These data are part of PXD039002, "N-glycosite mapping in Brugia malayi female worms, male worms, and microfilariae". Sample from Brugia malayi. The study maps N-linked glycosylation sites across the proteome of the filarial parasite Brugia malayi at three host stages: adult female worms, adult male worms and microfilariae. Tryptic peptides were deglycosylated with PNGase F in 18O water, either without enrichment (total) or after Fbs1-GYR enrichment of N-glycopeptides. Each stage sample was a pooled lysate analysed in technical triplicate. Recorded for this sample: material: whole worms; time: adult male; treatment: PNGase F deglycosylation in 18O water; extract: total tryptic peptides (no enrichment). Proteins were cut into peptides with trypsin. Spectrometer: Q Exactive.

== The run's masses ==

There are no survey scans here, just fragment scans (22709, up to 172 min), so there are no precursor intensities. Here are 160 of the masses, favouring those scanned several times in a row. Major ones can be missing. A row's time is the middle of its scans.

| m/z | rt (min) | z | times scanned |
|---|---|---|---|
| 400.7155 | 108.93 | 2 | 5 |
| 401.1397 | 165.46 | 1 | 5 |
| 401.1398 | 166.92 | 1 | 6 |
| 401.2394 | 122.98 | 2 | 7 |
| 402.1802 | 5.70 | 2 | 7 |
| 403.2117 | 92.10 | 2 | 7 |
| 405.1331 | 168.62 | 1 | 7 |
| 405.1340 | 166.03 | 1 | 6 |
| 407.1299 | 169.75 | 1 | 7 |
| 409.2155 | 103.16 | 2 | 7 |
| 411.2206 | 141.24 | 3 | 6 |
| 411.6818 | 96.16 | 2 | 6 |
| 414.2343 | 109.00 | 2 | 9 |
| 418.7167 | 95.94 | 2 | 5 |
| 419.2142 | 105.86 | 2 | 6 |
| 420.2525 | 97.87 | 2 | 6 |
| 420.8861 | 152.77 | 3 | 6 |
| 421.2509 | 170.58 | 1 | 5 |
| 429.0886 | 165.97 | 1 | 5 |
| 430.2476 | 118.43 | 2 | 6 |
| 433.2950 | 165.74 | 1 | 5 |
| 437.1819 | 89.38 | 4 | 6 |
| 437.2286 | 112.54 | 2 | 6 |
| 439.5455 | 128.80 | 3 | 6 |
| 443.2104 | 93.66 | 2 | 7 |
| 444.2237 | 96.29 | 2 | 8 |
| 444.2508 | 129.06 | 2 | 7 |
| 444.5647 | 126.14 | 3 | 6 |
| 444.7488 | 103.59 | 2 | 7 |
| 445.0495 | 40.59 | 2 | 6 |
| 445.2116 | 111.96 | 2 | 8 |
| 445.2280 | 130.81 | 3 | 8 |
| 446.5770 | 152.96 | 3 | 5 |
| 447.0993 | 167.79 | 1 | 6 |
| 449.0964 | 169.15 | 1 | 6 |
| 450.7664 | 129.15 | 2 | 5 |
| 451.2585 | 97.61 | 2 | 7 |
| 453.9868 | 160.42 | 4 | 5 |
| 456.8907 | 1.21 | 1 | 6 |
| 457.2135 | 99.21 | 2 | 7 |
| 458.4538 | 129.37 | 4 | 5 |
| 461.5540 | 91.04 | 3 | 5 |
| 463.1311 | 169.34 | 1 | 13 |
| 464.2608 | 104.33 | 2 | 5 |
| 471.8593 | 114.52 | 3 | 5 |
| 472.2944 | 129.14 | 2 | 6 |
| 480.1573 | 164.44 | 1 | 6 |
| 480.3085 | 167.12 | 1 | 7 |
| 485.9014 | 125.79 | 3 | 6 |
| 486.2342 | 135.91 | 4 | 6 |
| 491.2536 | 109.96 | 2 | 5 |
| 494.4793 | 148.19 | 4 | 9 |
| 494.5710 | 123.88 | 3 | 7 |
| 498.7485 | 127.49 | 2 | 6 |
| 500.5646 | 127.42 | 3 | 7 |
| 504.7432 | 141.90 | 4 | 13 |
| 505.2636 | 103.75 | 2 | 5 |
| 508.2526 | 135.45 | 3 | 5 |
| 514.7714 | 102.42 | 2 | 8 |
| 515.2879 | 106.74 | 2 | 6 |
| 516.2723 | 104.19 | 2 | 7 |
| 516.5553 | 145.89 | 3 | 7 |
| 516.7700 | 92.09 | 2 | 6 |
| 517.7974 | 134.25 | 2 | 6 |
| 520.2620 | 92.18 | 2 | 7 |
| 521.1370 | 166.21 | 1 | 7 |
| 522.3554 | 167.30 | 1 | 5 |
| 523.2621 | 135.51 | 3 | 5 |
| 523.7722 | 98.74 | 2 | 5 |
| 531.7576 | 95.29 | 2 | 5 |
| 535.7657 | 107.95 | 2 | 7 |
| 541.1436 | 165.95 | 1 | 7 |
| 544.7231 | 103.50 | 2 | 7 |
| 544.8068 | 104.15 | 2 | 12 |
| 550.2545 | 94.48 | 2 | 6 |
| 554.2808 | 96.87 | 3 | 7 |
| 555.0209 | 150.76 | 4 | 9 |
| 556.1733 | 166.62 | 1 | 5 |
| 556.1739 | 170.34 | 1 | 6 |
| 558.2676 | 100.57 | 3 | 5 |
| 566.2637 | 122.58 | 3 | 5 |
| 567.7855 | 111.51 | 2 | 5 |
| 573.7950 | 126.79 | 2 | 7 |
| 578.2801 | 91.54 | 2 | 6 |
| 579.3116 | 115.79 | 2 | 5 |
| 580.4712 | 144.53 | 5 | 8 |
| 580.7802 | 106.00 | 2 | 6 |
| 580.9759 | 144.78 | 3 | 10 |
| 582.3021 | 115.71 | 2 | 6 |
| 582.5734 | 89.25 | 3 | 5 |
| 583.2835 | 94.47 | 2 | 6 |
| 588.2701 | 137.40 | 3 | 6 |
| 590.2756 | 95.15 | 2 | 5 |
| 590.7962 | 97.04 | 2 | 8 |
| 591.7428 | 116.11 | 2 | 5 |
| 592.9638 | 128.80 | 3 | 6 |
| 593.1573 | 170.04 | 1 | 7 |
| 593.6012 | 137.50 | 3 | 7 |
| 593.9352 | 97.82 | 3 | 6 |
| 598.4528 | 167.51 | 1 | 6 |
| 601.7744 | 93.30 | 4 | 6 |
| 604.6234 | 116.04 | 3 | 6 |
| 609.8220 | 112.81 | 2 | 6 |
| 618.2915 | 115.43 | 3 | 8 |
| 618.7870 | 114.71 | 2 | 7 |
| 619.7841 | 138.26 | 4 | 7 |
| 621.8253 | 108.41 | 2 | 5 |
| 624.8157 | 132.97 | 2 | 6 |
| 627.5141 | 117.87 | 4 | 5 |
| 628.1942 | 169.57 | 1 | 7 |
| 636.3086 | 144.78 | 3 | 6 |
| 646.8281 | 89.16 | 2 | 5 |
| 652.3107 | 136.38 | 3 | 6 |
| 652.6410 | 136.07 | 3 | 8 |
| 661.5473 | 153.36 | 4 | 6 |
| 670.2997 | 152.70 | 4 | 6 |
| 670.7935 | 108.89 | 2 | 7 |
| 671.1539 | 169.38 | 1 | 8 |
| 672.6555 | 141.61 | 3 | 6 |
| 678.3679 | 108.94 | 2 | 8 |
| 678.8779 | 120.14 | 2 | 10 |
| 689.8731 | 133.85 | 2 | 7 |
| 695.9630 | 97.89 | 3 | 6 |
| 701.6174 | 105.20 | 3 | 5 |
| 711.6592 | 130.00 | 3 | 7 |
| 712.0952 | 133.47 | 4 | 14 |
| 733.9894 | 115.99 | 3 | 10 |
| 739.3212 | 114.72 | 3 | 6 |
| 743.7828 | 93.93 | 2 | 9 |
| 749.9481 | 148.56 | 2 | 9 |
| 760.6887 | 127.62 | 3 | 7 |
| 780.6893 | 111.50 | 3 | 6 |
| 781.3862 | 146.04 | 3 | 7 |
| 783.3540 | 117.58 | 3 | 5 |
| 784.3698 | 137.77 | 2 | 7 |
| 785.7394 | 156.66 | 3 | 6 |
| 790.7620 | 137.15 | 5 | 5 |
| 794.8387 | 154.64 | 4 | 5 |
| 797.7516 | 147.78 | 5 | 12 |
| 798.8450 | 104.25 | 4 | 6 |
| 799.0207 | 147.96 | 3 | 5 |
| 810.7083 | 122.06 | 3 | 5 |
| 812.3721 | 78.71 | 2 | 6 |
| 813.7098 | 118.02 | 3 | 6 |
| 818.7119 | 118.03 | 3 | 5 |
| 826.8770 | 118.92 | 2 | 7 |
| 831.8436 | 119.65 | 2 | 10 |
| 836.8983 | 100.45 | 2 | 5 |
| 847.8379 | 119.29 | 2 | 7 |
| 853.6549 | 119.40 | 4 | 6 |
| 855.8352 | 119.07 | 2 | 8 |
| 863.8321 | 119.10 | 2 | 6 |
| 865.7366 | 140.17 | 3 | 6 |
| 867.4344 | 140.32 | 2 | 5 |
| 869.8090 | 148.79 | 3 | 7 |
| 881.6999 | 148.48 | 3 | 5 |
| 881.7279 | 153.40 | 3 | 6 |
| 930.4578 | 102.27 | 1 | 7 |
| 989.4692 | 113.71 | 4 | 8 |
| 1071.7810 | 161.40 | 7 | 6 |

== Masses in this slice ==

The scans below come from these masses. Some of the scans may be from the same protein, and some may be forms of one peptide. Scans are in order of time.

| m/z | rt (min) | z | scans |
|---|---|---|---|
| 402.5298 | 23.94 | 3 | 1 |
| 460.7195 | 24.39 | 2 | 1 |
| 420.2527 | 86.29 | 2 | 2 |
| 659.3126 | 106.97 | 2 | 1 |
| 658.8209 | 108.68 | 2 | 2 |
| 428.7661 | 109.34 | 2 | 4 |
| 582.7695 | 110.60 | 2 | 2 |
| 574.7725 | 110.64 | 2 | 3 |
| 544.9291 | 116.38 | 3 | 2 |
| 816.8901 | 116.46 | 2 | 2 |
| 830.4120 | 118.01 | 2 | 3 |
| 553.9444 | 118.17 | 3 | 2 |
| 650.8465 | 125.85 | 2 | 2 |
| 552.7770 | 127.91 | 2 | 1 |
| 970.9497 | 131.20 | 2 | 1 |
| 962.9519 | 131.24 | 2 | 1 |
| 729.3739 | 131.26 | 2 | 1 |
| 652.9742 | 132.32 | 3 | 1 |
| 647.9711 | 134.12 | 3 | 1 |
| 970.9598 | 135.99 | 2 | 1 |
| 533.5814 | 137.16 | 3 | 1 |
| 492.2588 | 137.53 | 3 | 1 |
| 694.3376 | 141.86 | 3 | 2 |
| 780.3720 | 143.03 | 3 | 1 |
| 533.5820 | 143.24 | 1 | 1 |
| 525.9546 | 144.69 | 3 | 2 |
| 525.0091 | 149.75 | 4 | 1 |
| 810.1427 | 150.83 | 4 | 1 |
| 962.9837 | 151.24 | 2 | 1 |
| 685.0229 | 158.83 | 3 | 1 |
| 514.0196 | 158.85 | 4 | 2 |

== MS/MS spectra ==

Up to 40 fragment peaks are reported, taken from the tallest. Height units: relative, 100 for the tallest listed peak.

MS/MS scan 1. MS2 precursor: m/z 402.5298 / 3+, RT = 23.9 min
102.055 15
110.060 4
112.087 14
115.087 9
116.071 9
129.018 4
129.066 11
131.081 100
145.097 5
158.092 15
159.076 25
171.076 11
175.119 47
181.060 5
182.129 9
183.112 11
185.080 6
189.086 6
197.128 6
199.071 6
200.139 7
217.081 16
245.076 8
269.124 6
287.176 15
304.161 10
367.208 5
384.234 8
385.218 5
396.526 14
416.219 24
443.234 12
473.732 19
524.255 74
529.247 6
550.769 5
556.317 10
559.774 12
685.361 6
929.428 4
Potential peptides:
1) SATDEEIRER | secure
Annotated peaks: imm(E) 102.06, imm(R-NH3) 112.09, a2 131.08, y1-NH3 158.09, b2 159.08, y1 175.12, internal TD-CO 189.09, internal TD-H2O 199.07, internal TD 217.08, internal DE 245.08, y4++ 287.18, y2 304.16, parent-H2O+++ 396.53, y6++ 416.22, y3-NH3 443.23, y7++ 473.73, y8++ 524.26, y9-H2O++ 550.77, y4-NH3 556.32, y9++ 559.77, y5-NH3 685.36, y7-NH3 929.43

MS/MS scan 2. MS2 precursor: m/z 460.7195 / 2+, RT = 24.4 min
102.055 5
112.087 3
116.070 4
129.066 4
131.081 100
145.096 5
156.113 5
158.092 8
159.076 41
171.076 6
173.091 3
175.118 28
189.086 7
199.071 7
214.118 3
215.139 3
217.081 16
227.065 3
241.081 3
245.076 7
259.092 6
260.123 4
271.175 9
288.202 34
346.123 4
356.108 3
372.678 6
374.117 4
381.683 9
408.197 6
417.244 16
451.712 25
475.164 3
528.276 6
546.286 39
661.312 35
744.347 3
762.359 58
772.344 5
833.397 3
Relative to scan 1, the neutral mass is about 285.14 Da lighter. Recurring here: scan 1's b2 and y1. Shifted by that mass, divided by the ion's charge: scan 1's y8++ to 381.68 (y6++ here).
Potential peptides:
1) SATDEEIR | secure
Annotated peaks: imm(E) 102.06, imm(R-NH3) 112.09, a2 131.08, internal AT-CO 145.10, y1-NH3 158.09, b2 159.08, internal AT 173.09, y1 175.12, internal TD-CO 189.09, internal TD-H2O 199.07, internal TD 217.08, internal DE-H2O 227.07, internal EE-H2O 241.08, internal DE 245.08, internal EE 259.09, b3 260.12, y2-NH3 271.18, y2 288.20, internal TDE 346.12, internal DEE-H2O 356.11, y6-H2O++ 372.68, internal DEE 374.12, y6++ 381.68, y7-H2O++ 408.20, y3 417.24, parent-H2O++ 451.71, internal TDEE 475.16, y4-H2O 528.28, y4 546.29, y5 661.31, y6-H2O 744.35, y6 762.36, y7 833.40

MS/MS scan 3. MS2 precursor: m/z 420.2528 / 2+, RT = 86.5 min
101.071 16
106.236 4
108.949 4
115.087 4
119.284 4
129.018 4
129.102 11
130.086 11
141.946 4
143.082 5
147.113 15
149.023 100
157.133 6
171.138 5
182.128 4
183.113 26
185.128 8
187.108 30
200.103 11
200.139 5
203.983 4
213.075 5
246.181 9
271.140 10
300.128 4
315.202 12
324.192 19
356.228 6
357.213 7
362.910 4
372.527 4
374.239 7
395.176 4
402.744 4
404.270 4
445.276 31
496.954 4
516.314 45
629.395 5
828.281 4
Potential peptides:
1) [-17.0265]-QVLAAQVK | secure
Annotated peaks: imm(Q) 101.07, internal AA-CO 115.09, y1-H2O 129.10, y1-NH3 130.09, internal AA 143.08, y1 147.11, internal LA-CO 157.13, a2 183.11, internal LA 185.13, internal AQ 200.10, y2 246.18, internal AAQ 271.14, y6++ 315.20, b3 324.19, y3-H2O 356.23, y3-NH3 357.21, y3 374.24, y4 445.28, y5 516.31, y6 629.40

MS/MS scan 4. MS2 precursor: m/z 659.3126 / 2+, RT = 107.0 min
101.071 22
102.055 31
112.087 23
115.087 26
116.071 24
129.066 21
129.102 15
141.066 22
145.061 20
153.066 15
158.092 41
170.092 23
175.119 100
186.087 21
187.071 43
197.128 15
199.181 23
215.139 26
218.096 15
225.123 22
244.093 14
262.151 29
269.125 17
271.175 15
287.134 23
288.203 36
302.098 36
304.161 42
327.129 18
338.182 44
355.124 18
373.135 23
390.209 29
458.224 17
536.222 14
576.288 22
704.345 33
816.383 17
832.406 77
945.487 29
Potential peptides:
1) AN[+0.9840]GEIQQWQSR | secure
Annotated peaks: imm(Q) 101.07, imm(E) 102.06, imm(R-NH3) 112.09, y1-NH3 158.09, y1 175.12, b2 187.07, b3 244.09, y2 262.15, internal N[+0.9840]GE 302.10, b4-H2O 355.12, b4 373.14, y3 390.21, y4 576.29, y5 704.35, y6 832.41, y7 945.49

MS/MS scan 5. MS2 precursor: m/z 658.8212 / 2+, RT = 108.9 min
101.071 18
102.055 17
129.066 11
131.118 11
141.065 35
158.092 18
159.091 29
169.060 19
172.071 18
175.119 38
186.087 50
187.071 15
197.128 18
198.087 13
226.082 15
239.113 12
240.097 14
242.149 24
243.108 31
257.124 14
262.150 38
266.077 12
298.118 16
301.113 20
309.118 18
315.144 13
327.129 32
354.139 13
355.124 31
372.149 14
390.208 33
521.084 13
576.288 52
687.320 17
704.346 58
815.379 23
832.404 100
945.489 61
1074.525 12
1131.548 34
Against scan 4, this peptide measures about 0.98 Da lighter. Recurring here: that scan's y1, y2, y3, y4, y5, y6 and y7. Shifted by that mass: scan 4's b2 to 186.09, b3 to 243.11, b4 to 372.15.
Potential peptides:
1) ANGEIQQWQSR | secure
Annotated peaks: imm(Q) 101.07, imm(E) 102.06, a2 158.09, imm(W) 159.09, b2-NH3 169.06, internal NG 172.07, y1 175.12, b2 186.09, internal GE 187.07, b3-NH3 226.08, internal IQ 242.15, b3 243.11, internal QQ 257.12, y2 262.15, internal NGE 301.11, internal QW 315.14, b4-H2O 354.14, b4-NH3 355.12, b4 372.15, y3 390.21, y4 576.29, y5-NH3 687.32, y5 704.35, y6-NH3 815.38, y6 832.40, y7 945.49, y8 1074.53, y9 1131.55

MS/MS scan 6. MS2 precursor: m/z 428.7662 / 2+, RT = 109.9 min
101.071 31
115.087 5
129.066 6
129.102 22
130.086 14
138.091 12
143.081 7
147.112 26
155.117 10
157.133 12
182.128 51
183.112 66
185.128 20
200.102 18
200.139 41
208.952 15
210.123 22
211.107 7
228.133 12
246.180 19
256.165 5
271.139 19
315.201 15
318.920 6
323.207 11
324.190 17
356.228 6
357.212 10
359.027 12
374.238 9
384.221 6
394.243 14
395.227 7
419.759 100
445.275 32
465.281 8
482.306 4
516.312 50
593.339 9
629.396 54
Compared with scan 3, this peptide measures about 17.03 Da heavier. Recurring here: scan 3's y1, y2, y3, y4, y5, y6 and y6++.
Potential peptides:
1) QVLAAQVK | secure
Annotated peaks: a1 101.07, internal AA-CO 115.09, y1-H2O 129.10, y1-NH3 130.09, internal AA 143.08, y1 147.11, internal LA-CO 157.13, internal LA 185.13, internal AQ 200.10, a2 200.14, b2-H2O 210.12, b2-NH3 211.11, b2 228.13, y2 246.18, internal LAA 256.17, internal AAQ 271.14, y6++ 315.20, b3-H2O 323.21, b3-NH3 324.19, y3-H2O 356.23, y3-NH3 357.21, y3 374.24, internal LAAQ 384.22, b4-H2O 394.24, b4-NH3 395.23, parent-H2O++ 419.76, y4 445.28, b5-H2O 465.28, y5 516.31, b6-H2O 593.34, y6 629.40

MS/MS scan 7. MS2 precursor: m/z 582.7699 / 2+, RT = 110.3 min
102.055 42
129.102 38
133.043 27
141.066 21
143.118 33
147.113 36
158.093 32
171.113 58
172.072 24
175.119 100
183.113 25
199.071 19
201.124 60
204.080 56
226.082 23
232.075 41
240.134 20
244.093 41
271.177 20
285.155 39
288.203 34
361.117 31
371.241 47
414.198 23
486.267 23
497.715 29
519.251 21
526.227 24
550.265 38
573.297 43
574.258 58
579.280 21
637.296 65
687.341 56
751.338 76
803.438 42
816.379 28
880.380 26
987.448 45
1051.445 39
Potential peptides:
1) LGNENSDM[+15.9949]IR | secure
Annotated peaks: imm(E) 102.06, a2 143.12, y1-NH3 158.09, b2 171.11, internal GN 172.07, y1 175.12, internal NE-H2O 226.08, internal NE 244.09, y2-NH3 271.18, b3 285.16, y2 288.20, y3-CH4SO 371.24, b4 414.20, y4-CH4SO 486.27, y8++ 497.72, y9++ 526.23, y4 550.27, y5-CH4SO 573.30, parent-NH3++ 574.26, y5 637.30, y6-CH4SO 687.34, y6 751.34, y7-CH4SO 816.38, y7 880.38, y9-CH4SO 987.45, y9 1051.45

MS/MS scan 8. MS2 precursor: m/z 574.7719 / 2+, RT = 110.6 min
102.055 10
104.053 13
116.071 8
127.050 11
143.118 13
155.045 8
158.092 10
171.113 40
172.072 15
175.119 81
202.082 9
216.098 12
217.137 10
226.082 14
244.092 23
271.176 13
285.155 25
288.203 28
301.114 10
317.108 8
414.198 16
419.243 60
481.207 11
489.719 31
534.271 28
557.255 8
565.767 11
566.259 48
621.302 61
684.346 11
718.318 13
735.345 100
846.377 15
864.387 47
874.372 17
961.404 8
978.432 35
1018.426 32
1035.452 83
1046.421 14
Relative to scan 7, the neutral mass is about 16.00 Da lighter. Recurring here: that scan's b2, b3, b4, y1 and y2. Moved by the same mass, divided by the ion's charge: scan 7's y4 to 534.27, y5 to 621.30, y6 to 735.35, y7 to 864.39, y8++ to 489.72.
Potential peptides:
1) LGNENSDMIR | secure
Annotated peaks: imm(E) 102.06, imm(M) 104.05, a2 143.12, y1-NH3 158.09, b2 171.11, internal GN 172.07, y1 175.12, internal NS 202.08, internal NE-CO 216.10, internal NE-H2O 226.08, internal NE 244.09, y2-NH3 271.18, b3 285.16, y2 288.20, internal GNE 301.11, internal NSD 317.11, b4 414.20, y3 419.24, y8-NH3++ 481.21, y8++ 489.72, y4 534.27, parent-H2O++ 565.77, parent-NH3++ 566.26, y5 621.30, y6-NH3 718.32, y6 735.35, y7-H2O 846.38, y7 864.39, y8-NH3 961.40, y8 978.43, y9-NH3 1018.43, y9 1035.45

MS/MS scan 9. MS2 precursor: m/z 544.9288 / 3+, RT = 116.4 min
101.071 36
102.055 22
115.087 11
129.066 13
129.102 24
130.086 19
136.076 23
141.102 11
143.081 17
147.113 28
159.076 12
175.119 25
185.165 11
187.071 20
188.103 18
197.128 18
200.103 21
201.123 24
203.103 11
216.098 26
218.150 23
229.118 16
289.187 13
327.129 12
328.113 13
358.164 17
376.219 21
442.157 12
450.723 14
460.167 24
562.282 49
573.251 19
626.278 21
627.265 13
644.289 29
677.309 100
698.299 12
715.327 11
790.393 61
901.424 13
Potential peptides:
1) NTEDLAAQLDGESAAK | secure
Annotated peaks: imm(Q) 101.07, imm(E) 102.06, internal AA-CO 115.09, y1-H2O 129.10, y1-NH3 130.09, internal AA 143.08, y1 147.11, internal SA 159.08, internal GE 187.07, a2 188.10, internal AQ 200.10, y2-NH3 201.12, b2 216.10, y2 218.15, internal DL 229.12, y3 289.19, b3-H2O 327.13, b3-NH3 328.11, y4 376.22, b4-H2O 442.16, y9-H2O++ 450.72, b4 460.17, y6 562.28, b5 573.25, b6-H2O 626.28, b6-NH3 627.27, b6 644.29, y7 677.31, b7-NH3 698.30, b7 715.33, y8 790.39, y9-NH3 901.42

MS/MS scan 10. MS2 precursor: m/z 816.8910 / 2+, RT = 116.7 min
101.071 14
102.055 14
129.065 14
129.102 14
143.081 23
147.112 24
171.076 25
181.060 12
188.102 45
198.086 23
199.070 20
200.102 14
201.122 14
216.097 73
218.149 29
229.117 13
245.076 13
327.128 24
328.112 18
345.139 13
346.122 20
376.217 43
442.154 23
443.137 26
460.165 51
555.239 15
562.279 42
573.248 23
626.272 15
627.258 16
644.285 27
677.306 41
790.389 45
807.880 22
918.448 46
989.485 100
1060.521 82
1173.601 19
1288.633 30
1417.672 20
The same neutral mass as scan 9, at another charge and at about the same time. The peaks in common include that scan's b5, b6, y1, y2, y4, y6, y7 and y8.
Potential peptides:
1) NTEDLAAQLDGESAAK | secure
Annotated peaks: imm(Q) 101.07, imm(E) 102.06, y1-H2O 129.10, internal AA 143.08, y1 147.11, a2 188.10, b2-H2O 198.09, b2-NH3 199.07, internal AQ 200.10, y2-NH3 201.12, b2 216.10, y2 218.15, internal DL 229.12, internal ED 245.08, b3-H2O 327.13, b3-NH3 328.11, b3 345.14, internal TED 346.12, y4 376.22, b4-H2O 442.15, b4-NH3 443.14, b4 460.17, b5-H2O 555.24, y6 562.28, b5 573.25, b6-H2O 626.27, b6-NH3 627.26, b6 644.29, y7 677.31, y8 790.39, parent-H2O++ 807.88, y9 918.45, y10 989.49, y11 1060.52, y12 1173.60, y13 1288.63, y14 1417.67

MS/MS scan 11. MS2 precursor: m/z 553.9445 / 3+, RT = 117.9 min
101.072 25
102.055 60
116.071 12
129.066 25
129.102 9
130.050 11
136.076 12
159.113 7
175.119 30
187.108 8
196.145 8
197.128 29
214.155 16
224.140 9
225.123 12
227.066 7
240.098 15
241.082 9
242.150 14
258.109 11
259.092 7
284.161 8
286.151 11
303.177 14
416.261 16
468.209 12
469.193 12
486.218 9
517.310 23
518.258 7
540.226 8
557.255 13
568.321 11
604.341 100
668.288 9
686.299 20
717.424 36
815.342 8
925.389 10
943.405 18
Potential peptides:
1) QLEDAEEQISTLQR | secure
Annotated peaks: a1 101.07, imm(E) 102.06, y1 175.12, a2 214.16, b2-H2O 224.14, b2-NH3 225.12, internal EQ-H2O 240.10, internal EE-H2O 241.08, b2 242.15, internal EQ 258.11, internal EE 259.09, y2-NH3 286.15, y2 303.18, y3 416.26, b4-H2O 468.21, b4-NH3 469.19, b4 486.22, y4 517.31, b5-NH3 540.23, b5 557.26, y5 604.34, b6-H2O 668.29, b6 686.30, y6 717.42, b7 815.34, b8-H2O 925.39, b8 943.41

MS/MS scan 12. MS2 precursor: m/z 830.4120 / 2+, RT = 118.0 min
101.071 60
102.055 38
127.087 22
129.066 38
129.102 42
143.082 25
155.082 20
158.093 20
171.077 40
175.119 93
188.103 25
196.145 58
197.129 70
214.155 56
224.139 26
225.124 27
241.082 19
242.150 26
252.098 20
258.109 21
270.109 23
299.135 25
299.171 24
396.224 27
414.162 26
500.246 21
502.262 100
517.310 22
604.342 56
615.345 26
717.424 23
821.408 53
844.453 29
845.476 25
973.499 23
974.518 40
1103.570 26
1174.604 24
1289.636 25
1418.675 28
The same neutral mass as scan 11, in a different charge state and at about the same time. Shared peaks include that scan's b2, y1, y4, y5 and y6.
Potential peptides:
1) QLEDAEEQISTLQR | secure
Annotated peaks: a1 101.07, imm(E) 102.06, y1-NH3 158.09, y1 175.12, a2 214.16, b2-H2O 224.14, b2-NH3 225.12, b2 242.15, internal EQ 258.11, y4 517.31, y5 604.34, y6 717.42, parent-H2O++ 821.41, y7 845.48, y8 974.52, y9 1103.57, y10 1174.60, y11 1289.64, y12 1418.68

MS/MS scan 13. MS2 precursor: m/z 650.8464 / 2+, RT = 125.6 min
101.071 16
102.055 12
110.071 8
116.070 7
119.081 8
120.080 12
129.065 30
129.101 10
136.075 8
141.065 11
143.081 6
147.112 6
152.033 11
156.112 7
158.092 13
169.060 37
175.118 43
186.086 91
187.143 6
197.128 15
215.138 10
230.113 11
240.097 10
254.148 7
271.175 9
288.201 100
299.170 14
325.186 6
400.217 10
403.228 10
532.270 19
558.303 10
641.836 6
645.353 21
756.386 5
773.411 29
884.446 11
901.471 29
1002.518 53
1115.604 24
Potential peptides:
1) GQLTQQIEDIR | secure
Annotated peaks: imm(Q) 101.07, imm(E) 102.06, a2 158.09, b2-NH3 169.06, y1 175.12, b2 186.09, internal LT-CO 187.14, internal LT-H2O 197.13, internal LT 215.14, internal TQ 230.11, a3 271.18, y2 288.20, b3 299.17, b4 400.22, y3 403.23, y4 532.27, y9++ 558.30, parent-H2O++ 641.84, y5 645.35, y6-NH3 756.39, y6 773.41, y7-NH3 884.45, y7 901.47, y8 1002.52, y9 1115.60

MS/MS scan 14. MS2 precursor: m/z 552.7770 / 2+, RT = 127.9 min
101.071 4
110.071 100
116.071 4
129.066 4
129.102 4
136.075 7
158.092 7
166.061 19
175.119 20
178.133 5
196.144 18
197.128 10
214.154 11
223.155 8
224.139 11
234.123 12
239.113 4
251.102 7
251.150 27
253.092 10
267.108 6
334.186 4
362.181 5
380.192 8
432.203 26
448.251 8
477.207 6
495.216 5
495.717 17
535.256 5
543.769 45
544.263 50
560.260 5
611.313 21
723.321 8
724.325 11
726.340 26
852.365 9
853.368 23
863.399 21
Potential peptides:
1) QLHDYSSVR | secure
Annotated peaks: a1 101.07, imm(H) 110.07, imm(Y) 136.08, y1-NH3 158.09, y1 175.12, a2 214.15, b2-H2O 224.14, internal YS 251.10, internal HD 253.09, b3-NH3 362.18, y7++ 432.20, y4 448.25, b4-NH3 477.21, parent-H2O++ 543.77, parent-NH3++ 544.26, y5 611.31, y6 726.34, y7 863.40
Apparently also in the isolation window: IHEYGPAC[+57.0215]R/2 at m/z 551.76, with b2 251.15, b3 380.19, y5 560.26, y6 723.32, y7 852.37

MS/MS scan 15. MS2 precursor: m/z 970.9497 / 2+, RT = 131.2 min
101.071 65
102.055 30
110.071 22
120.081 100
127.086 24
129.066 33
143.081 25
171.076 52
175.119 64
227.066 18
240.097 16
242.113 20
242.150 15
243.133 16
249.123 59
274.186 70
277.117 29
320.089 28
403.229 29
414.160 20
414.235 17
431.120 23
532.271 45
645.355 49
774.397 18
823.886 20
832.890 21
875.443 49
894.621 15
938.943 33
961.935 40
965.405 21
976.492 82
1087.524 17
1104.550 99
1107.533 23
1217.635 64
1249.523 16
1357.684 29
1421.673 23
Potential peptides:
1) FEQDGM[+15.9949]LQTTELEEVR | secure
Annotated peaks: imm(Q) 101.07, imm(E) 102.06, imm(F) 120.08, y1 175.12, internal LQ 242.15, internal EL 243.13, a2 249.12, y2 274.19, b2 277.12, internal DGM[+15.9949] 320.09, y3 403.23, y4 532.27, y5 645.36, y6 774.40, y14-H2O++ 823.89, y14++ 832.89, y7 875.44, parent-CH4SO++ 938.94, parent-H2O++ 961.94, b8 965.41, y8 976.49, y9-NH3 1087.52, y9 1104.55, y10 1217.64, y12-CH4SO 1357.68

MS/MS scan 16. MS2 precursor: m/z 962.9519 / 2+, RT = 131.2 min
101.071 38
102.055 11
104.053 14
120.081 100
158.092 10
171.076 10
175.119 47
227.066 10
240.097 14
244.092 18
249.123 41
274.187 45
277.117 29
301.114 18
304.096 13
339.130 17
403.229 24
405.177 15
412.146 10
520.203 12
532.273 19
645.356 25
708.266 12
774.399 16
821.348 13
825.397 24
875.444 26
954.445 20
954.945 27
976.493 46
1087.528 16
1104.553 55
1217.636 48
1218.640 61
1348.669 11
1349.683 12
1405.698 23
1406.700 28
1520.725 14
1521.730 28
Relative to scan 15, this peptide measures about 16.00 Da lighter. Recurring here: that scan's y3, y4, y5, y6, y7, y8, y9 and y10.
Potential peptides:
1) FEQDGMLQTTELEEVR | secure
Annotated peaks: imm(Q) 101.07, imm(E) 102.06, imm(M) 104.05, imm(F) 120.08, y1-NH3 158.09, y1 175.12, internal QD 244.09, a2 249.12, y2 274.19, b2 277.12, internal QDG 301.11, internal DGM 304.10, y3 403.23, b3 405.18, b4 520.20, y4 532.27, y5 645.36, b6 708.27, y6 774.40, b7 821.35, y7 875.44, parent-NH3++ 954.45, parent-NH3++ iso1 954.95, y8 976.49, y9-NH3 1087.53, y9 1104.55, y10 1217.64, y10 iso1 1218.64, y11 1348.67, y11 iso1 1349.68, y12 1405.70, y12 iso1 1406.70, y13 1520.73

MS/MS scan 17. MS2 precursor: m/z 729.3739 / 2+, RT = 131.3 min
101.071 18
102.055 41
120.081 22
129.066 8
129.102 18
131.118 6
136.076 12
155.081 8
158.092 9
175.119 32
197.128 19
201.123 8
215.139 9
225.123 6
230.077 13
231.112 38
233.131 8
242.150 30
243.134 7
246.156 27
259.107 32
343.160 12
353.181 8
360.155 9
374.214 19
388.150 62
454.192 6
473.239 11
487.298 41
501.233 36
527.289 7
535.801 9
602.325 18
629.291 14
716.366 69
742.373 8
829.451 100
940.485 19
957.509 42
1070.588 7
Potential peptides:
1) [-17.0265]-QFELQLNDLQAR | secure
Annotated peaks: imm(Q) 101.07, imm(E) 102.06, imm(F) 120.08, y1-NH3 158.09, y1 175.12, internal EL-CO 215.14, internal EL-H2O 225.12, internal ND 230.08, a2 231.11, internal LQ 242.15, internal EL 243.13, y2 246.16, b2 259.11, internal LND 343.16, a3 360.16, y3 374.21, b3 388.15, a4 473.24, y4 487.30, b4 501.23, y9-NH3++ 527.29, y9++ 535.80, y5 602.33, b5 629.29, y6 716.37, b6 742.37, y7 829.45, y8-NH3 940.49, y8 957.51, y9 1070.59

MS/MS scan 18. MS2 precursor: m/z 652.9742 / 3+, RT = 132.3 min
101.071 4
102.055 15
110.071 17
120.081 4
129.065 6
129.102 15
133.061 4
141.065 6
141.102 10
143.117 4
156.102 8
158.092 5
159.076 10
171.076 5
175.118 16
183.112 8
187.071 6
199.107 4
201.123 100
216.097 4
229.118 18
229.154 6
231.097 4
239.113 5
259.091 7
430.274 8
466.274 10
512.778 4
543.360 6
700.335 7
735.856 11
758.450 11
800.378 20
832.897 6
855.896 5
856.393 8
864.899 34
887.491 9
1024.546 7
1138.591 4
Potential peptides:
1) DIEEANM[+15.9949]NHESQLAALR | secure
Annotated peaks: imm(Q) 101.07, imm(E) 102.06, imm(H) 110.07, y1-NH3 158.09, y1 175.12, a2 201.12, internal SQ 216.10, b2 229.12, internal EE-CO 231.10, internal EE 259.09, y4 430.27, y9++ 512.78, y5 543.36, y12++ 700.34, y13++ 735.86, y7 758.45, y14++ 800.38, y15-CH4SO++ 832.90, y15-H2O++ 855.90, y15-NH3++ 856.39, y15++ 864.90, y8 887.49, y9 1024.55, y10 1138.59

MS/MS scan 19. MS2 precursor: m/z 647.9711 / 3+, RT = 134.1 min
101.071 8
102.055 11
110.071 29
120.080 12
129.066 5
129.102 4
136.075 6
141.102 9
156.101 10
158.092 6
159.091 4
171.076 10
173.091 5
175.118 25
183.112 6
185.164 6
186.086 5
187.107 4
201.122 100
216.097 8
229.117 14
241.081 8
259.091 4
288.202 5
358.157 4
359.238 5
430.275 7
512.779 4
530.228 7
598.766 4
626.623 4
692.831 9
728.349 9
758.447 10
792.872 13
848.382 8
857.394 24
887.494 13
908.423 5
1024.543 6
Against scan 18, the neutral mass is about 15.01 Da lighter. Recurring here: that scan's b2, y1, y4, y7, y8, y9 and y9++. Shifted by that mass, divided by the ion's charge: scan 18's y12++ to 692.83, y13++ to 728.35, y14++ to 792.87, y15++ to 857.39.
Potential peptides:
1) DIEEAN[+0.9840]MNHESQLAALR | uncertain
2) DIEEANMN[+0.9840]HESQLAALR | uncertain
Annotated peaks (best match): imm(Q) 101.07, imm(E) 102.06, imm(H) 110.07, y1-NH3 158.09, y1 175.12, a2 201.12, internal SQ 216.10, b2 229.12, internal EE-H2O 241.08, internal EE 259.09, y2 288.20, b3 358.16, y3 359.24, y4 430.28, y9++ 512.78, y12++ 692.83, y13++ 728.35, y7 758.45, y14++ 792.87, y15-H2O++ 848.38, y15++ 857.39, y8 887.49, y9 1024.54

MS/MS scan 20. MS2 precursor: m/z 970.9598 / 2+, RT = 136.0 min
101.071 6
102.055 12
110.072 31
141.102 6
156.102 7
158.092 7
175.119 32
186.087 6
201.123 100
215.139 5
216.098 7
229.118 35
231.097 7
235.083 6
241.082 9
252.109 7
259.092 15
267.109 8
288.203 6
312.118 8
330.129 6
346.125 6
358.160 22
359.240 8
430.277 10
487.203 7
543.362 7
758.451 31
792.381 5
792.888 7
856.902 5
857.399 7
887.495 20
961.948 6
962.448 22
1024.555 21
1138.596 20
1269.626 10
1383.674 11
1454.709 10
Compared with scan 18, the neutral mass is about 16.00 Da lighter. Shared peaks include that scan's b2, y1, y4, y5, y7, y8, y9 and y10. Shifted by that mass, divided by the ion's charge: scan 18's y14++ to 792.38, y15++ to 856.90.
Potential peptides:
1) DIEEANMNHESQLAALR | secure
Annotated peaks: imm(Q) 101.07, imm(E) 102.06, imm(H) 110.07, y1-NH3 158.09, y1 175.12, internal AN 186.09, a2 201.12, internal SQ 216.10, b2 229.12, internal EE-CO 231.10, internal EE-H2O 241.08, internal NH 252.11, internal EE 259.09, internal HE 267.11, y2 288.20, internal EEA-H2O 312.12, internal EEA 330.13, b3 358.16, y3 359.24, y4 430.28, b4 487.20, y5 543.36, y7 758.45, y14++ 792.38, y14++ iso1 792.89, y15++ 856.90, y15++ iso1 857.40, y8 887.50, parent-H2O++ 961.95, parent-NH3++ 962.45, y9 1024.56, y10 1138.60, y11 1269.63, y12 1383.67, y13 1454.71

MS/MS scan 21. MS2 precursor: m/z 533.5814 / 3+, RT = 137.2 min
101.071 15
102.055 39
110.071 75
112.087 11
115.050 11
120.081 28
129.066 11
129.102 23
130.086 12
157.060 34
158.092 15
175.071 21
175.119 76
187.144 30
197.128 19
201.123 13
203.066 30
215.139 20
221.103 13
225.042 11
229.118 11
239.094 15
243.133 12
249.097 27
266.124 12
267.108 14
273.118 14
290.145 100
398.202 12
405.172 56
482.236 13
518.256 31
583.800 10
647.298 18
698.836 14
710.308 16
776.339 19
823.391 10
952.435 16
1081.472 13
Potential peptides:
1) SDIQHELEELN[+0.9840]DR | secure
Annotated peaks: imm(Q) 101.07, imm(E) 102.06, imm(H) 110.07, imm(R-NH3) 112.09, y1-NH3 158.09, a2 175.07, y1 175.12, internal DI-CO 201.12, b2 203.07, internal EL-CO 215.14, internal DI 229.12, internal EL 243.13, internal HE-H2O 249.10, internal QH 266.12, internal HE 267.11, y2-NH3 273.12, y2 290.15, y3 405.17, y4 518.26, y5 647.30, y11++ 698.84, b6 710.31, y6 776.34, b7 823.39, b8 952.44, b9 1081.47

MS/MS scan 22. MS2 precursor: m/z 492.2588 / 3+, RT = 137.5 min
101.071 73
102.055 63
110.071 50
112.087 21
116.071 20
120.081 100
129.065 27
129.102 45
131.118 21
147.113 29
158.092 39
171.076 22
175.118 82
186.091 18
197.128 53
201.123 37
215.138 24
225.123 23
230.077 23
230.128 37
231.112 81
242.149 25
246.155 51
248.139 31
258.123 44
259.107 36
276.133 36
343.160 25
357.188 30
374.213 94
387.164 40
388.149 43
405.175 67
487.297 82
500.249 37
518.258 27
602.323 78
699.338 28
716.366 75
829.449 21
Compared with scan 17, this peptide measures about 17.02 Da heavier. The peaks in common include scan 17's y1, y2, y3, y4, y5, y6 and y7. Shifted by that mass: that scan's b2 to 276.13, b3 to 405.18, b4 to 518.26.
Potential peptides:
1) QFELQLNDLQAR | secure
Annotated peaks: a1 101.07, imm(E) 102.06, imm(R-NH3) 112.09, imm(F) 120.08, y1-NH3 158.09, y1 175.12, internal ND 230.08, internal LQ 242.15, y2 246.16, a2 248.14, b2-H2O 258.12, b2-NH3 259.11, b2 276.13, internal LND 343.16, y3-NH3 357.19, y3 374.21, b3-H2O 387.16, b3-NH3 388.15, b3 405.18, y4 487.30, b4-H2O 500.25, b4 518.26, y5 602.32, y6-NH3 699.34, y6 716.37, y7 829.45

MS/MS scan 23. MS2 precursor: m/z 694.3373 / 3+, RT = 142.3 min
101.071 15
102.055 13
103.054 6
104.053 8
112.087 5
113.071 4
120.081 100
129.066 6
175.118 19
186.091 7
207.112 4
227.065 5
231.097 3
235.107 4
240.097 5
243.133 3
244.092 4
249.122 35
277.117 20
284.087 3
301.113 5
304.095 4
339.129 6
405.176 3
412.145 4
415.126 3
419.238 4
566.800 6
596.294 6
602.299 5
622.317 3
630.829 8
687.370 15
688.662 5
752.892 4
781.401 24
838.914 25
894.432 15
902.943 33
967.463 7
Relative to scan 16, the neutral mass is about 156.10 Da heavier. Shared peaks include scan 16's b2, b3 and y1.
Potential peptides:
1) FEQDGMLQTTELEEVRR | secure
Annotated peaks: imm(Q) 101.07, imm(E) 102.06, imm(M) 104.05, imm(R-NH3) 112.09, imm(F) 120.08, y1 175.12, internal TE 231.10, internal EL 243.13, internal QD 244.09, a2 249.12, b2 277.12, internal QDG 301.11, internal DGM 304.10, b3 405.18, y9++ 566.80, y15+++ 602.30, y10-NH3++ 622.32, y10++ 630.83, y11++ 687.37, parent-NH3+++ 688.66, y12++ 752.89, y13++ 781.40, y14++ 838.91, y15-NH3++ 894.43, y15++ 902.94, y16++ 967.46

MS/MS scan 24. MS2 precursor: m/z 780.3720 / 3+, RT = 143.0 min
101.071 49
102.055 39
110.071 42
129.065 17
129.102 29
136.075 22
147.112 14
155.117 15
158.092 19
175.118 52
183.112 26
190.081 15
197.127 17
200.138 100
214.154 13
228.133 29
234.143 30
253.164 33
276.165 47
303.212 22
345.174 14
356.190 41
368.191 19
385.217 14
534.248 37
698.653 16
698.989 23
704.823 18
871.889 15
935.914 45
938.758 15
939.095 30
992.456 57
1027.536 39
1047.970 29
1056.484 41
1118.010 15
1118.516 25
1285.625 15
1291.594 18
Potential peptides:
1) NLQIEAEQAHNN[+0.9840]LEEEIESK | uncertain
2) NLQIEAEQAHN[+0.9840]NLEEEIESK | outside chance
Annotated peaks (best match): imm(Q) 101.07, imm(E) 102.06, imm(H) 110.07, y1-H2O 129.10, y1 147.11, a2 200.14, b2 228.13, y2 234.14, y3-H2O 345.17, b3 356.19, y16++ 935.91, y17++ 992.46, y18-NH3++ 1047.97, y18++ 1056.48

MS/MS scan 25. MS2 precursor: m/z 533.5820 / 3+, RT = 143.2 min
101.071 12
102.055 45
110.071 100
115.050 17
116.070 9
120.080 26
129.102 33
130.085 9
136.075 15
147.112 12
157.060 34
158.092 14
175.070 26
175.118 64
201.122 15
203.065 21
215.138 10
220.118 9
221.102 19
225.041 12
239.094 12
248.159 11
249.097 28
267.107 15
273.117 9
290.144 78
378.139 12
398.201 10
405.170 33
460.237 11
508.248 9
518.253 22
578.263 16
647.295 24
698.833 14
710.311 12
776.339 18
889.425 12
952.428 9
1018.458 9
The same precursor as scan 21, but 6 min later. The peaks in common include scan 21's b8, y1, y2, y3, y4, y5, y6 and y11++.
Potential peptides:
1) SDIQHELEELN[+0.9840]DR | secure
Annotated peaks: imm(Q) 101.07, imm(E) 102.06, imm(H) 110.07, y1-NH3 158.09, a2 175.07, y1 175.12, b2 203.07, internal HE-H2O 249.10, internal HE 267.11, y2-NH3 273.12, y2 290.14, y3 405.17, internal IQHE 508.25, y4 518.25, y9++ 578.26, y5 647.30, y11++ 698.83, b6 710.31, y6 776.34, y7 889.43, b8 952.43, y8 1018.46

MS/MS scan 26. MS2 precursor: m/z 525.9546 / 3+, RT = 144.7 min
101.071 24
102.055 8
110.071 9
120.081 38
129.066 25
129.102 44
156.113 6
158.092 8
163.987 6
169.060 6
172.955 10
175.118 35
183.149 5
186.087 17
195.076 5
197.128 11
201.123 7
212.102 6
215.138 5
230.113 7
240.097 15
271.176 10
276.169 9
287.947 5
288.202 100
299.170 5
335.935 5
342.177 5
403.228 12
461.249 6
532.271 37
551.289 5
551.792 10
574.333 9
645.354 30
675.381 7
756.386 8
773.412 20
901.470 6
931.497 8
Against scan 13, the neutral mass is about 275.16 Da heavier. Recurring here: that scan's y1, y2, y3, y4, y5, y6 and y7. Moved by the same mass: that scan's b2 to 461.25 (b4 here), b3 to 574.33 (b5 here), b4 to 675.38 (b6 here).
Potential peptides:
1) FKGQLTQQIEDIR | secure
Annotated peaks: imm(Q) 101.07, imm(E) 102.06, imm(F) 120.08, y1-NH3 158.09, y1 175.12, internal GQ 186.09, internal LT-H2O 197.13, internal TQ-H2O 212.10, internal LT 215.14, internal TQ 230.11, y2-NH3 271.18, b2 276.17, y2 288.20, internal GQL 299.17, y3 403.23, b4 461.25, y4 532.27, b5 574.33, y5 645.35, b6 675.38, y6-NH3 756.39, y6 773.41, y7 901.47, b8 931.50

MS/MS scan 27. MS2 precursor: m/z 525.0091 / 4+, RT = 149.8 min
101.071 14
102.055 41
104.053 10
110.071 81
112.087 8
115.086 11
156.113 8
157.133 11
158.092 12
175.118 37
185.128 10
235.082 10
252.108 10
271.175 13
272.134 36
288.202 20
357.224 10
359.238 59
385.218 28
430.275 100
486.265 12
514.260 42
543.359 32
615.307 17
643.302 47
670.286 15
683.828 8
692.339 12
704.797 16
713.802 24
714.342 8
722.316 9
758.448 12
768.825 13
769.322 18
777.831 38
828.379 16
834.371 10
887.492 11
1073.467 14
Relative to scan 20, this peptide measures about 156.10 Da heavier. The peaks in common include that scan's y1, y2, y3, y4, y5, y7 and y8. Shifted by that mass: that scan's b2 to 385.22 (b3 here), b3 to 514.26 (b4 here), b4 to 643.30 (b5 here).
Potential peptides:
1) RDIEEANMNHESQLAALR | secure
Annotated peaks: imm(Q) 101.07, imm(E) 102.06, imm(M) 104.05, imm(H) 110.07, imm(R-NH3) 112.09, internal LA-CO 157.13, y1-NH3 158.09, y1 175.12, internal LA 185.13, internal NH 252.11, y2-NH3 271.18, b2 272.13, y2 288.20, a3 357.22, y3 359.24, b3 385.22, y4 430.28, a4 486.27, b4 514.26, y5 543.36, a5 615.31, b5 643.30, b11++ 670.29, y12-NH3++ 683.83, y12++ 692.34, b12-H2O++ 704.80, b12++ 713.80, b6 714.34, y7 758.45, b13-H2O++ 768.83, b13-NH3++ 769.32, b13++ 777.83, b7 828.38, b14++ 834.37, y8 887.49, b9 1073.47

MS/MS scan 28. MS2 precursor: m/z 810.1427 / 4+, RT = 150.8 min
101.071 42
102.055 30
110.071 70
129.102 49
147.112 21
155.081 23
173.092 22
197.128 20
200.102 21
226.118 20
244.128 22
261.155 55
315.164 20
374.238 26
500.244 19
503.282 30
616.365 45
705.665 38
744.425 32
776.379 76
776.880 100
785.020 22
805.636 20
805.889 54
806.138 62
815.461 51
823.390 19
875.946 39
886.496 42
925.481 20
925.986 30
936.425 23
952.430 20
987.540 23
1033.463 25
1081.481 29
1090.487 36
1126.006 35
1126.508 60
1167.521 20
Compared with scan 21, this peptide measures about 1638.82 Da heavier. The peaks in common include that scan's b7, b8 and b9.
Potential peptides:
1) SDIQHELEELN[+0.9840]DRLDEQGGATAAQIEINK | favoured
2) SDIQHELEELNDRLDEQ[+0.9840]GGATAAQIEINK | outside chance
Annotated peaks (best match): imm(Q) 101.07, imm(E) 102.06, imm(H) 110.07, y1-H2O 129.10, y1 147.11, internal AT-H2O 155.08, internal AT 173.09, internal AQ 200.10, y2-NH3 244.13, y2 261.16, internal ATAA 315.16, y3 374.24, internal LN[+0.9840]DR 500.24, y4 503.28, y5 616.37, y6 744.43, parent-H2O++++ 805.64, parent-NH3++++ 805.89, parent-NH3++++ iso1 806.14, y7 815.46, b7 823.39, y8 886.50, b8 952.43, y9 987.54, b17++ 1033.46, b9 1081.48, b19++ 1090.49, b20++ 1126.01, b20++ iso1 1126.51, b21-H2O++ 1167.52

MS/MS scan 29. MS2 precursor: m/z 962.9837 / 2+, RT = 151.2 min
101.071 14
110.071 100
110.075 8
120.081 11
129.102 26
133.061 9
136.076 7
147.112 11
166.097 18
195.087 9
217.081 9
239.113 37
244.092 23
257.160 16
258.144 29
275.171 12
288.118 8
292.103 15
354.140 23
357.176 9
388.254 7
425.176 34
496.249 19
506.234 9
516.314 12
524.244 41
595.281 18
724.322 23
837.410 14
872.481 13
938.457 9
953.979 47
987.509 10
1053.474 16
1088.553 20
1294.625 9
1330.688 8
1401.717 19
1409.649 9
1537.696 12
Potential peptides:
1) HTDAVAELTDQLDQIQK | secure
Annotated peaks: imm(Q) 101.07, imm(H) 110.07, y1-H2O 129.10, y1 147.11, internal TD 217.08, b2 239.11, internal DQ 244.09, y2-H2O 257.16, y2-NH3 258.14, y2 275.17, internal TDA 288.12, b3 354.14, internal DQL 357.18, y3 388.25, b4 425.18, a5 496.25, b5-H2O 506.23, y4 516.31, b5 524.24, b6 595.28, b7 724.32, b8 837.41, y7 872.48, b9 938.46, parent-H2O++ 953.98, y8 987.51, b10 1053.47, y9 1088.55, b12 1294.63, y11 1330.69, y12 1401.72, b13 1409.65, b14 1537.70

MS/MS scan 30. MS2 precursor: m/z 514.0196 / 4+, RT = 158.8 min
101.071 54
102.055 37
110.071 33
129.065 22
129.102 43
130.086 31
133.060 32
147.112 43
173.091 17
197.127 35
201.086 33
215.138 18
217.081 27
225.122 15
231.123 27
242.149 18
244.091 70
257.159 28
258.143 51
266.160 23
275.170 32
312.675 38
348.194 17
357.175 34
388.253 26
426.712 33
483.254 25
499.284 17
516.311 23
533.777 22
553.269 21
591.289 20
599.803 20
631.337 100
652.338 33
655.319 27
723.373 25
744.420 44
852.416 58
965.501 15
Relative to scan 29, the neutral mass is about 128.10 Da heavier. Shared peaks include that scan's y1, y2, y3 and y4. Moved by the same mass: that scan's b4 to 553.27 (b5 here), b5 to 652.34 (b6 here), b6 to 723.37 (b7 here), b7 to 852.42 (b8 here), b8 to 965.50 (b9 here).
Potential peptides:
1) KHTDAVAELTDQLDQIQK | secure
Annotated peaks: imm(Q) 101.07, imm(E) 102.06, imm(H) 110.07, y1-H2O 129.10, y1-NH3 130.09, y1 147.11, internal AE-CO 173.09, internal LT-H2O 197.13, internal AE 201.09, internal LT 215.14, internal TD 217.08, internal QL 242.15, internal DQ 244.09, y2-H2O 257.16, y2-NH3 258.14, b2 266.16, y2 275.17, internal DQL 357.18, y3 388.25, b8++ 426.71, b9++ 483.25, y4-NH3 499.28, y4 516.31, b10++ 533.78, b5 553.27, b11++ 591.29, y5 631.34, b6 652.34, b12++ 655.32, b7 723.37, y6 744.42, b8 852.42, b9 965.50

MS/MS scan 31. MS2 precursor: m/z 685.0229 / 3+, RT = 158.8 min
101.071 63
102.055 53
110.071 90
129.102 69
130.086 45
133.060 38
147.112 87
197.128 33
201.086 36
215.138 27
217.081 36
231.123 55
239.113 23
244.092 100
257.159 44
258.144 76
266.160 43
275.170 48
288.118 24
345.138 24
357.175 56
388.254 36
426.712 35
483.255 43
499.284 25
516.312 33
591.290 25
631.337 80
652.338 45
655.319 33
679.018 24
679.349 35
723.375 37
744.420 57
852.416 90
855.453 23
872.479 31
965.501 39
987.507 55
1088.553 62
The same neutral mass as scan 30, at another charge and at about the same time. The peaks in common include that scan's b11++, b12++, y1, y2, y3, y4, y5 and y6.
Potential peptides:
1) KHTDAVAELTDQLDQIQK | secure
Annotated peaks: imm(Q) 101.07, imm(E) 102.06, imm(H) 110.07, y1-H2O 129.10, y1-NH3 130.09, y1 147.11, internal LT-H2O 197.13, internal AE 201.09, internal LT 215.14, internal TD 217.08, internal HT 239.11, internal DQ 244.09, y2-H2O 257.16, y2-NH3 258.14, b2 266.16, y2 275.17, internal TDA 288.12, internal TDQ 345.14, internal DQL 357.18, y3 388.25, b8++ 426.71, b9++ 483.26, y4-NH3 499.28, y4 516.31, b11++ 591.29, y5 631.34, b6 652.34, b12++ 655.32, parent-H2O+++ 679.02, parent-NH3+++ 679.35, b7 723.38, y6 744.42, b8 852.42, y7-NH3 855.45, y7 872.48, b9 965.50, y8 987.51, y9 1088.55

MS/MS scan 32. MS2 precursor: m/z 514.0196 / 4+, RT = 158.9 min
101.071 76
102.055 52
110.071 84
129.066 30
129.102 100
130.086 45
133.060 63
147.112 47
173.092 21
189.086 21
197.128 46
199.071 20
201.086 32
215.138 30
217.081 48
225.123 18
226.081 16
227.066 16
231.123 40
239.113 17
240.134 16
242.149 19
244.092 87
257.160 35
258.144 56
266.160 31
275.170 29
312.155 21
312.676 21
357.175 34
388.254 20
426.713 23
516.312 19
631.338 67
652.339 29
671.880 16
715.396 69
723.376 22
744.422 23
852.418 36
Same precursor as scan 30 and at about the same time. The peaks in common include that scan's b8, b8++, y1, y2, y3, y4, y5 and y6.
Potential peptides:
1) KHTDAVAELTDQLDQIQK | secure
Annotated peaks: imm(Q) 101.07, imm(E) 102.06, imm(H) 110.07, y1-H2O 129.10, y1-NH3 130.09, y1 147.11, internal AVA 242.15, y2-H2O 257.16, y2-NH3 258.14, b2 266.16, y2 275.17, internal DQL 357.18, y3 388.25, b8++ 426.71, y4 516.31, y5 631.34, b6 652.34, b7 723.38, y6 744.42, b8 852.42

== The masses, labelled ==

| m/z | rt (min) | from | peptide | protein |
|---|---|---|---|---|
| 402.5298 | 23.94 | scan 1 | SATDEEIRER | Myosin heavy chain B (MHC B), putative (A0A4E9FJB5) |
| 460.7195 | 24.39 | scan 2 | SATDEEIR | Myosin heavy chain B (MHC B), putative (A0A4E9FJB5) |
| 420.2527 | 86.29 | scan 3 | [-17.0265]-QVLAAQVK | Myosin heavy chain B (MHC B), putative (A0A4E9FJB5) |
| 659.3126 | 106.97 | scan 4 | AN[+0.9840]GEIQQWQSR | Myosin heavy chain B (MHC B), putative (A0A4E9FJB5) |
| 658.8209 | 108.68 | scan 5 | ANGEIQQWQSR | Myosin heavy chain B (MHC B), putative (A0A4E9FJB5) |
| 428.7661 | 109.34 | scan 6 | QVLAAQVK | Myosin heavy chain B (MHC B), putative (A0A4E9FJB5) |
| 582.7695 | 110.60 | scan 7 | LGNENSDM[+15.9949]IR | Myosin heavy chain B (MHC B), putative (A0A4E9FJB5) |
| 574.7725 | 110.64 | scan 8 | LGNENSDMIR | Myosin heavy chain B (MHC B), putative (A0A4E9FJB5) |
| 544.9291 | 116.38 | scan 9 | NTEDLAAQLDGESAAK | Myosin heavy chain B (MHC B), putative (A0A4E9FJB5) |
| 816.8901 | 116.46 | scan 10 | NTEDLAAQLDGESAAK | Myosin heavy chain B (MHC B), putative (A0A4E9FJB5) |
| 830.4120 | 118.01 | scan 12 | QLEDAEEQISTLQR | Myosin heavy chain B (MHC B), putative (A0A4E9FJB5) |
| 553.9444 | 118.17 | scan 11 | QLEDAEEQISTLQR | Myosin heavy chain B (MHC B), putative (A0A4E9FJB5) |
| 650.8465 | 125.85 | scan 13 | GQLTQQIEDIR | Myosin heavy chain B (MHC B), putative (A0A4E9FJB5) |
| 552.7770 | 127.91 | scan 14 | QLHDYSSVR | Myosin heavy chain B (MHC B), putative (A0A4E9FJB5) |
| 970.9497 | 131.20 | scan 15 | FEQDGM[+15.9949]LQTTELEEVR | Myosin heavy chain B (MHC B), putative (A0A4E9FJB5) |
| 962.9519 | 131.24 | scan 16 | FEQDGMLQTTELEEVR | Myosin heavy chain B (MHC B), putative (A0A4E9FJB5) |
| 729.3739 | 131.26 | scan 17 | [-17.0265]-QFELQLNDLQAR | Myosin heavy chain B (MHC B), putative (A0A4E9FJB5) |
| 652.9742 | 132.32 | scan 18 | DIEEANM[+15.9949]NHESQLAALR | Myosin heavy chain B (MHC B), putative (A0A4E9FJB5) |
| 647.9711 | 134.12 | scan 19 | DIEEAN[+0.9840]MNHESQLAALR (site uncertain) | Myosin heavy chain B (MHC B), putative (A0A4E9FJB5) |
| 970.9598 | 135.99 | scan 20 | DIEEANMNHESQLAALR | Myosin heavy chain B (MHC B), putative (A0A4E9FJB5) |
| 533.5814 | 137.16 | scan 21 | SDIQHELEELN[+0.9840]DR | Myosin heavy chain B (MHC B), putative (A0A4E9FJB5) |
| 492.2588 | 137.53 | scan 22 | QFELQLNDLQAR | Myosin heavy chain B (MHC B), putative (A0A4E9FJB5) |
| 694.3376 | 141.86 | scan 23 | FEQDGMLQTTELEEVRR | Myosin heavy chain B (MHC B), putative (A0A4E9FJB5) |
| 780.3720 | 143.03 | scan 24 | NLQIEAEQAHNN[+0.9840]LEEEIESK (only a guess) | Myosin heavy chain B (MHC B), putative (A0A4E9FJB5), if the peptide is right |
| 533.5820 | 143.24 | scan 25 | SDIQHELEELN[+0.9840]DR | Myosin heavy chain B (MHC B), putative (A0A4E9FJB5) |
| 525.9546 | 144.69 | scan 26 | FKGQLTQQIEDIR | Myosin heavy chain B (MHC B), putative (A0A4E9FJB5) |
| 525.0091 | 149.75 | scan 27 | RDIEEANMNHESQLAALR | Myosin heavy chain B (MHC B), putative (A0A4E9FJB5) |
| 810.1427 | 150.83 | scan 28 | SDIQHELEELN[+0.9840]DRLDEQGGATAAQIEINK (site uncertain) | Myosin heavy chain B (MHC B), putative (A0A4E9FJB5) |
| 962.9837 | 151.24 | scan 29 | HTDAVAELTDQLDQIQK | Myosin heavy chain B (MHC B), putative (A0A4E9FJB5) |
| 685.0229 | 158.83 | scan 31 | KHTDAVAELTDQLDQIQK | Myosin heavy chain B (MHC B), putative (A0A4E9FJB5) |
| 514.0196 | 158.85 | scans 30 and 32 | KHTDAVAELTDQLDQIQK | Myosin heavy chain B (MHC B), putative (A0A4E9FJB5) |

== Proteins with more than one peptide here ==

- Scans 1, 2, 3, 4, 5, 6, 7, 8, 9, 10, 11, 12, 13, 14, 15, 16, 17, 18, 19, 20, 21, 22, 23, 25, 26, 27, 28, 29, 30, 31 and 32: 19 peptides of Myosin heavy chain B (MHC B), putative (Bm3307, A0A4E9FJB5). These scans cover residues 1151-1179, 1190-1207, 1209-1226, 1241-1256, 1265-1276, 1283-1291, 1294-1348 and 1378-1405 of its 1970 residues. Scan 24 may belong here too.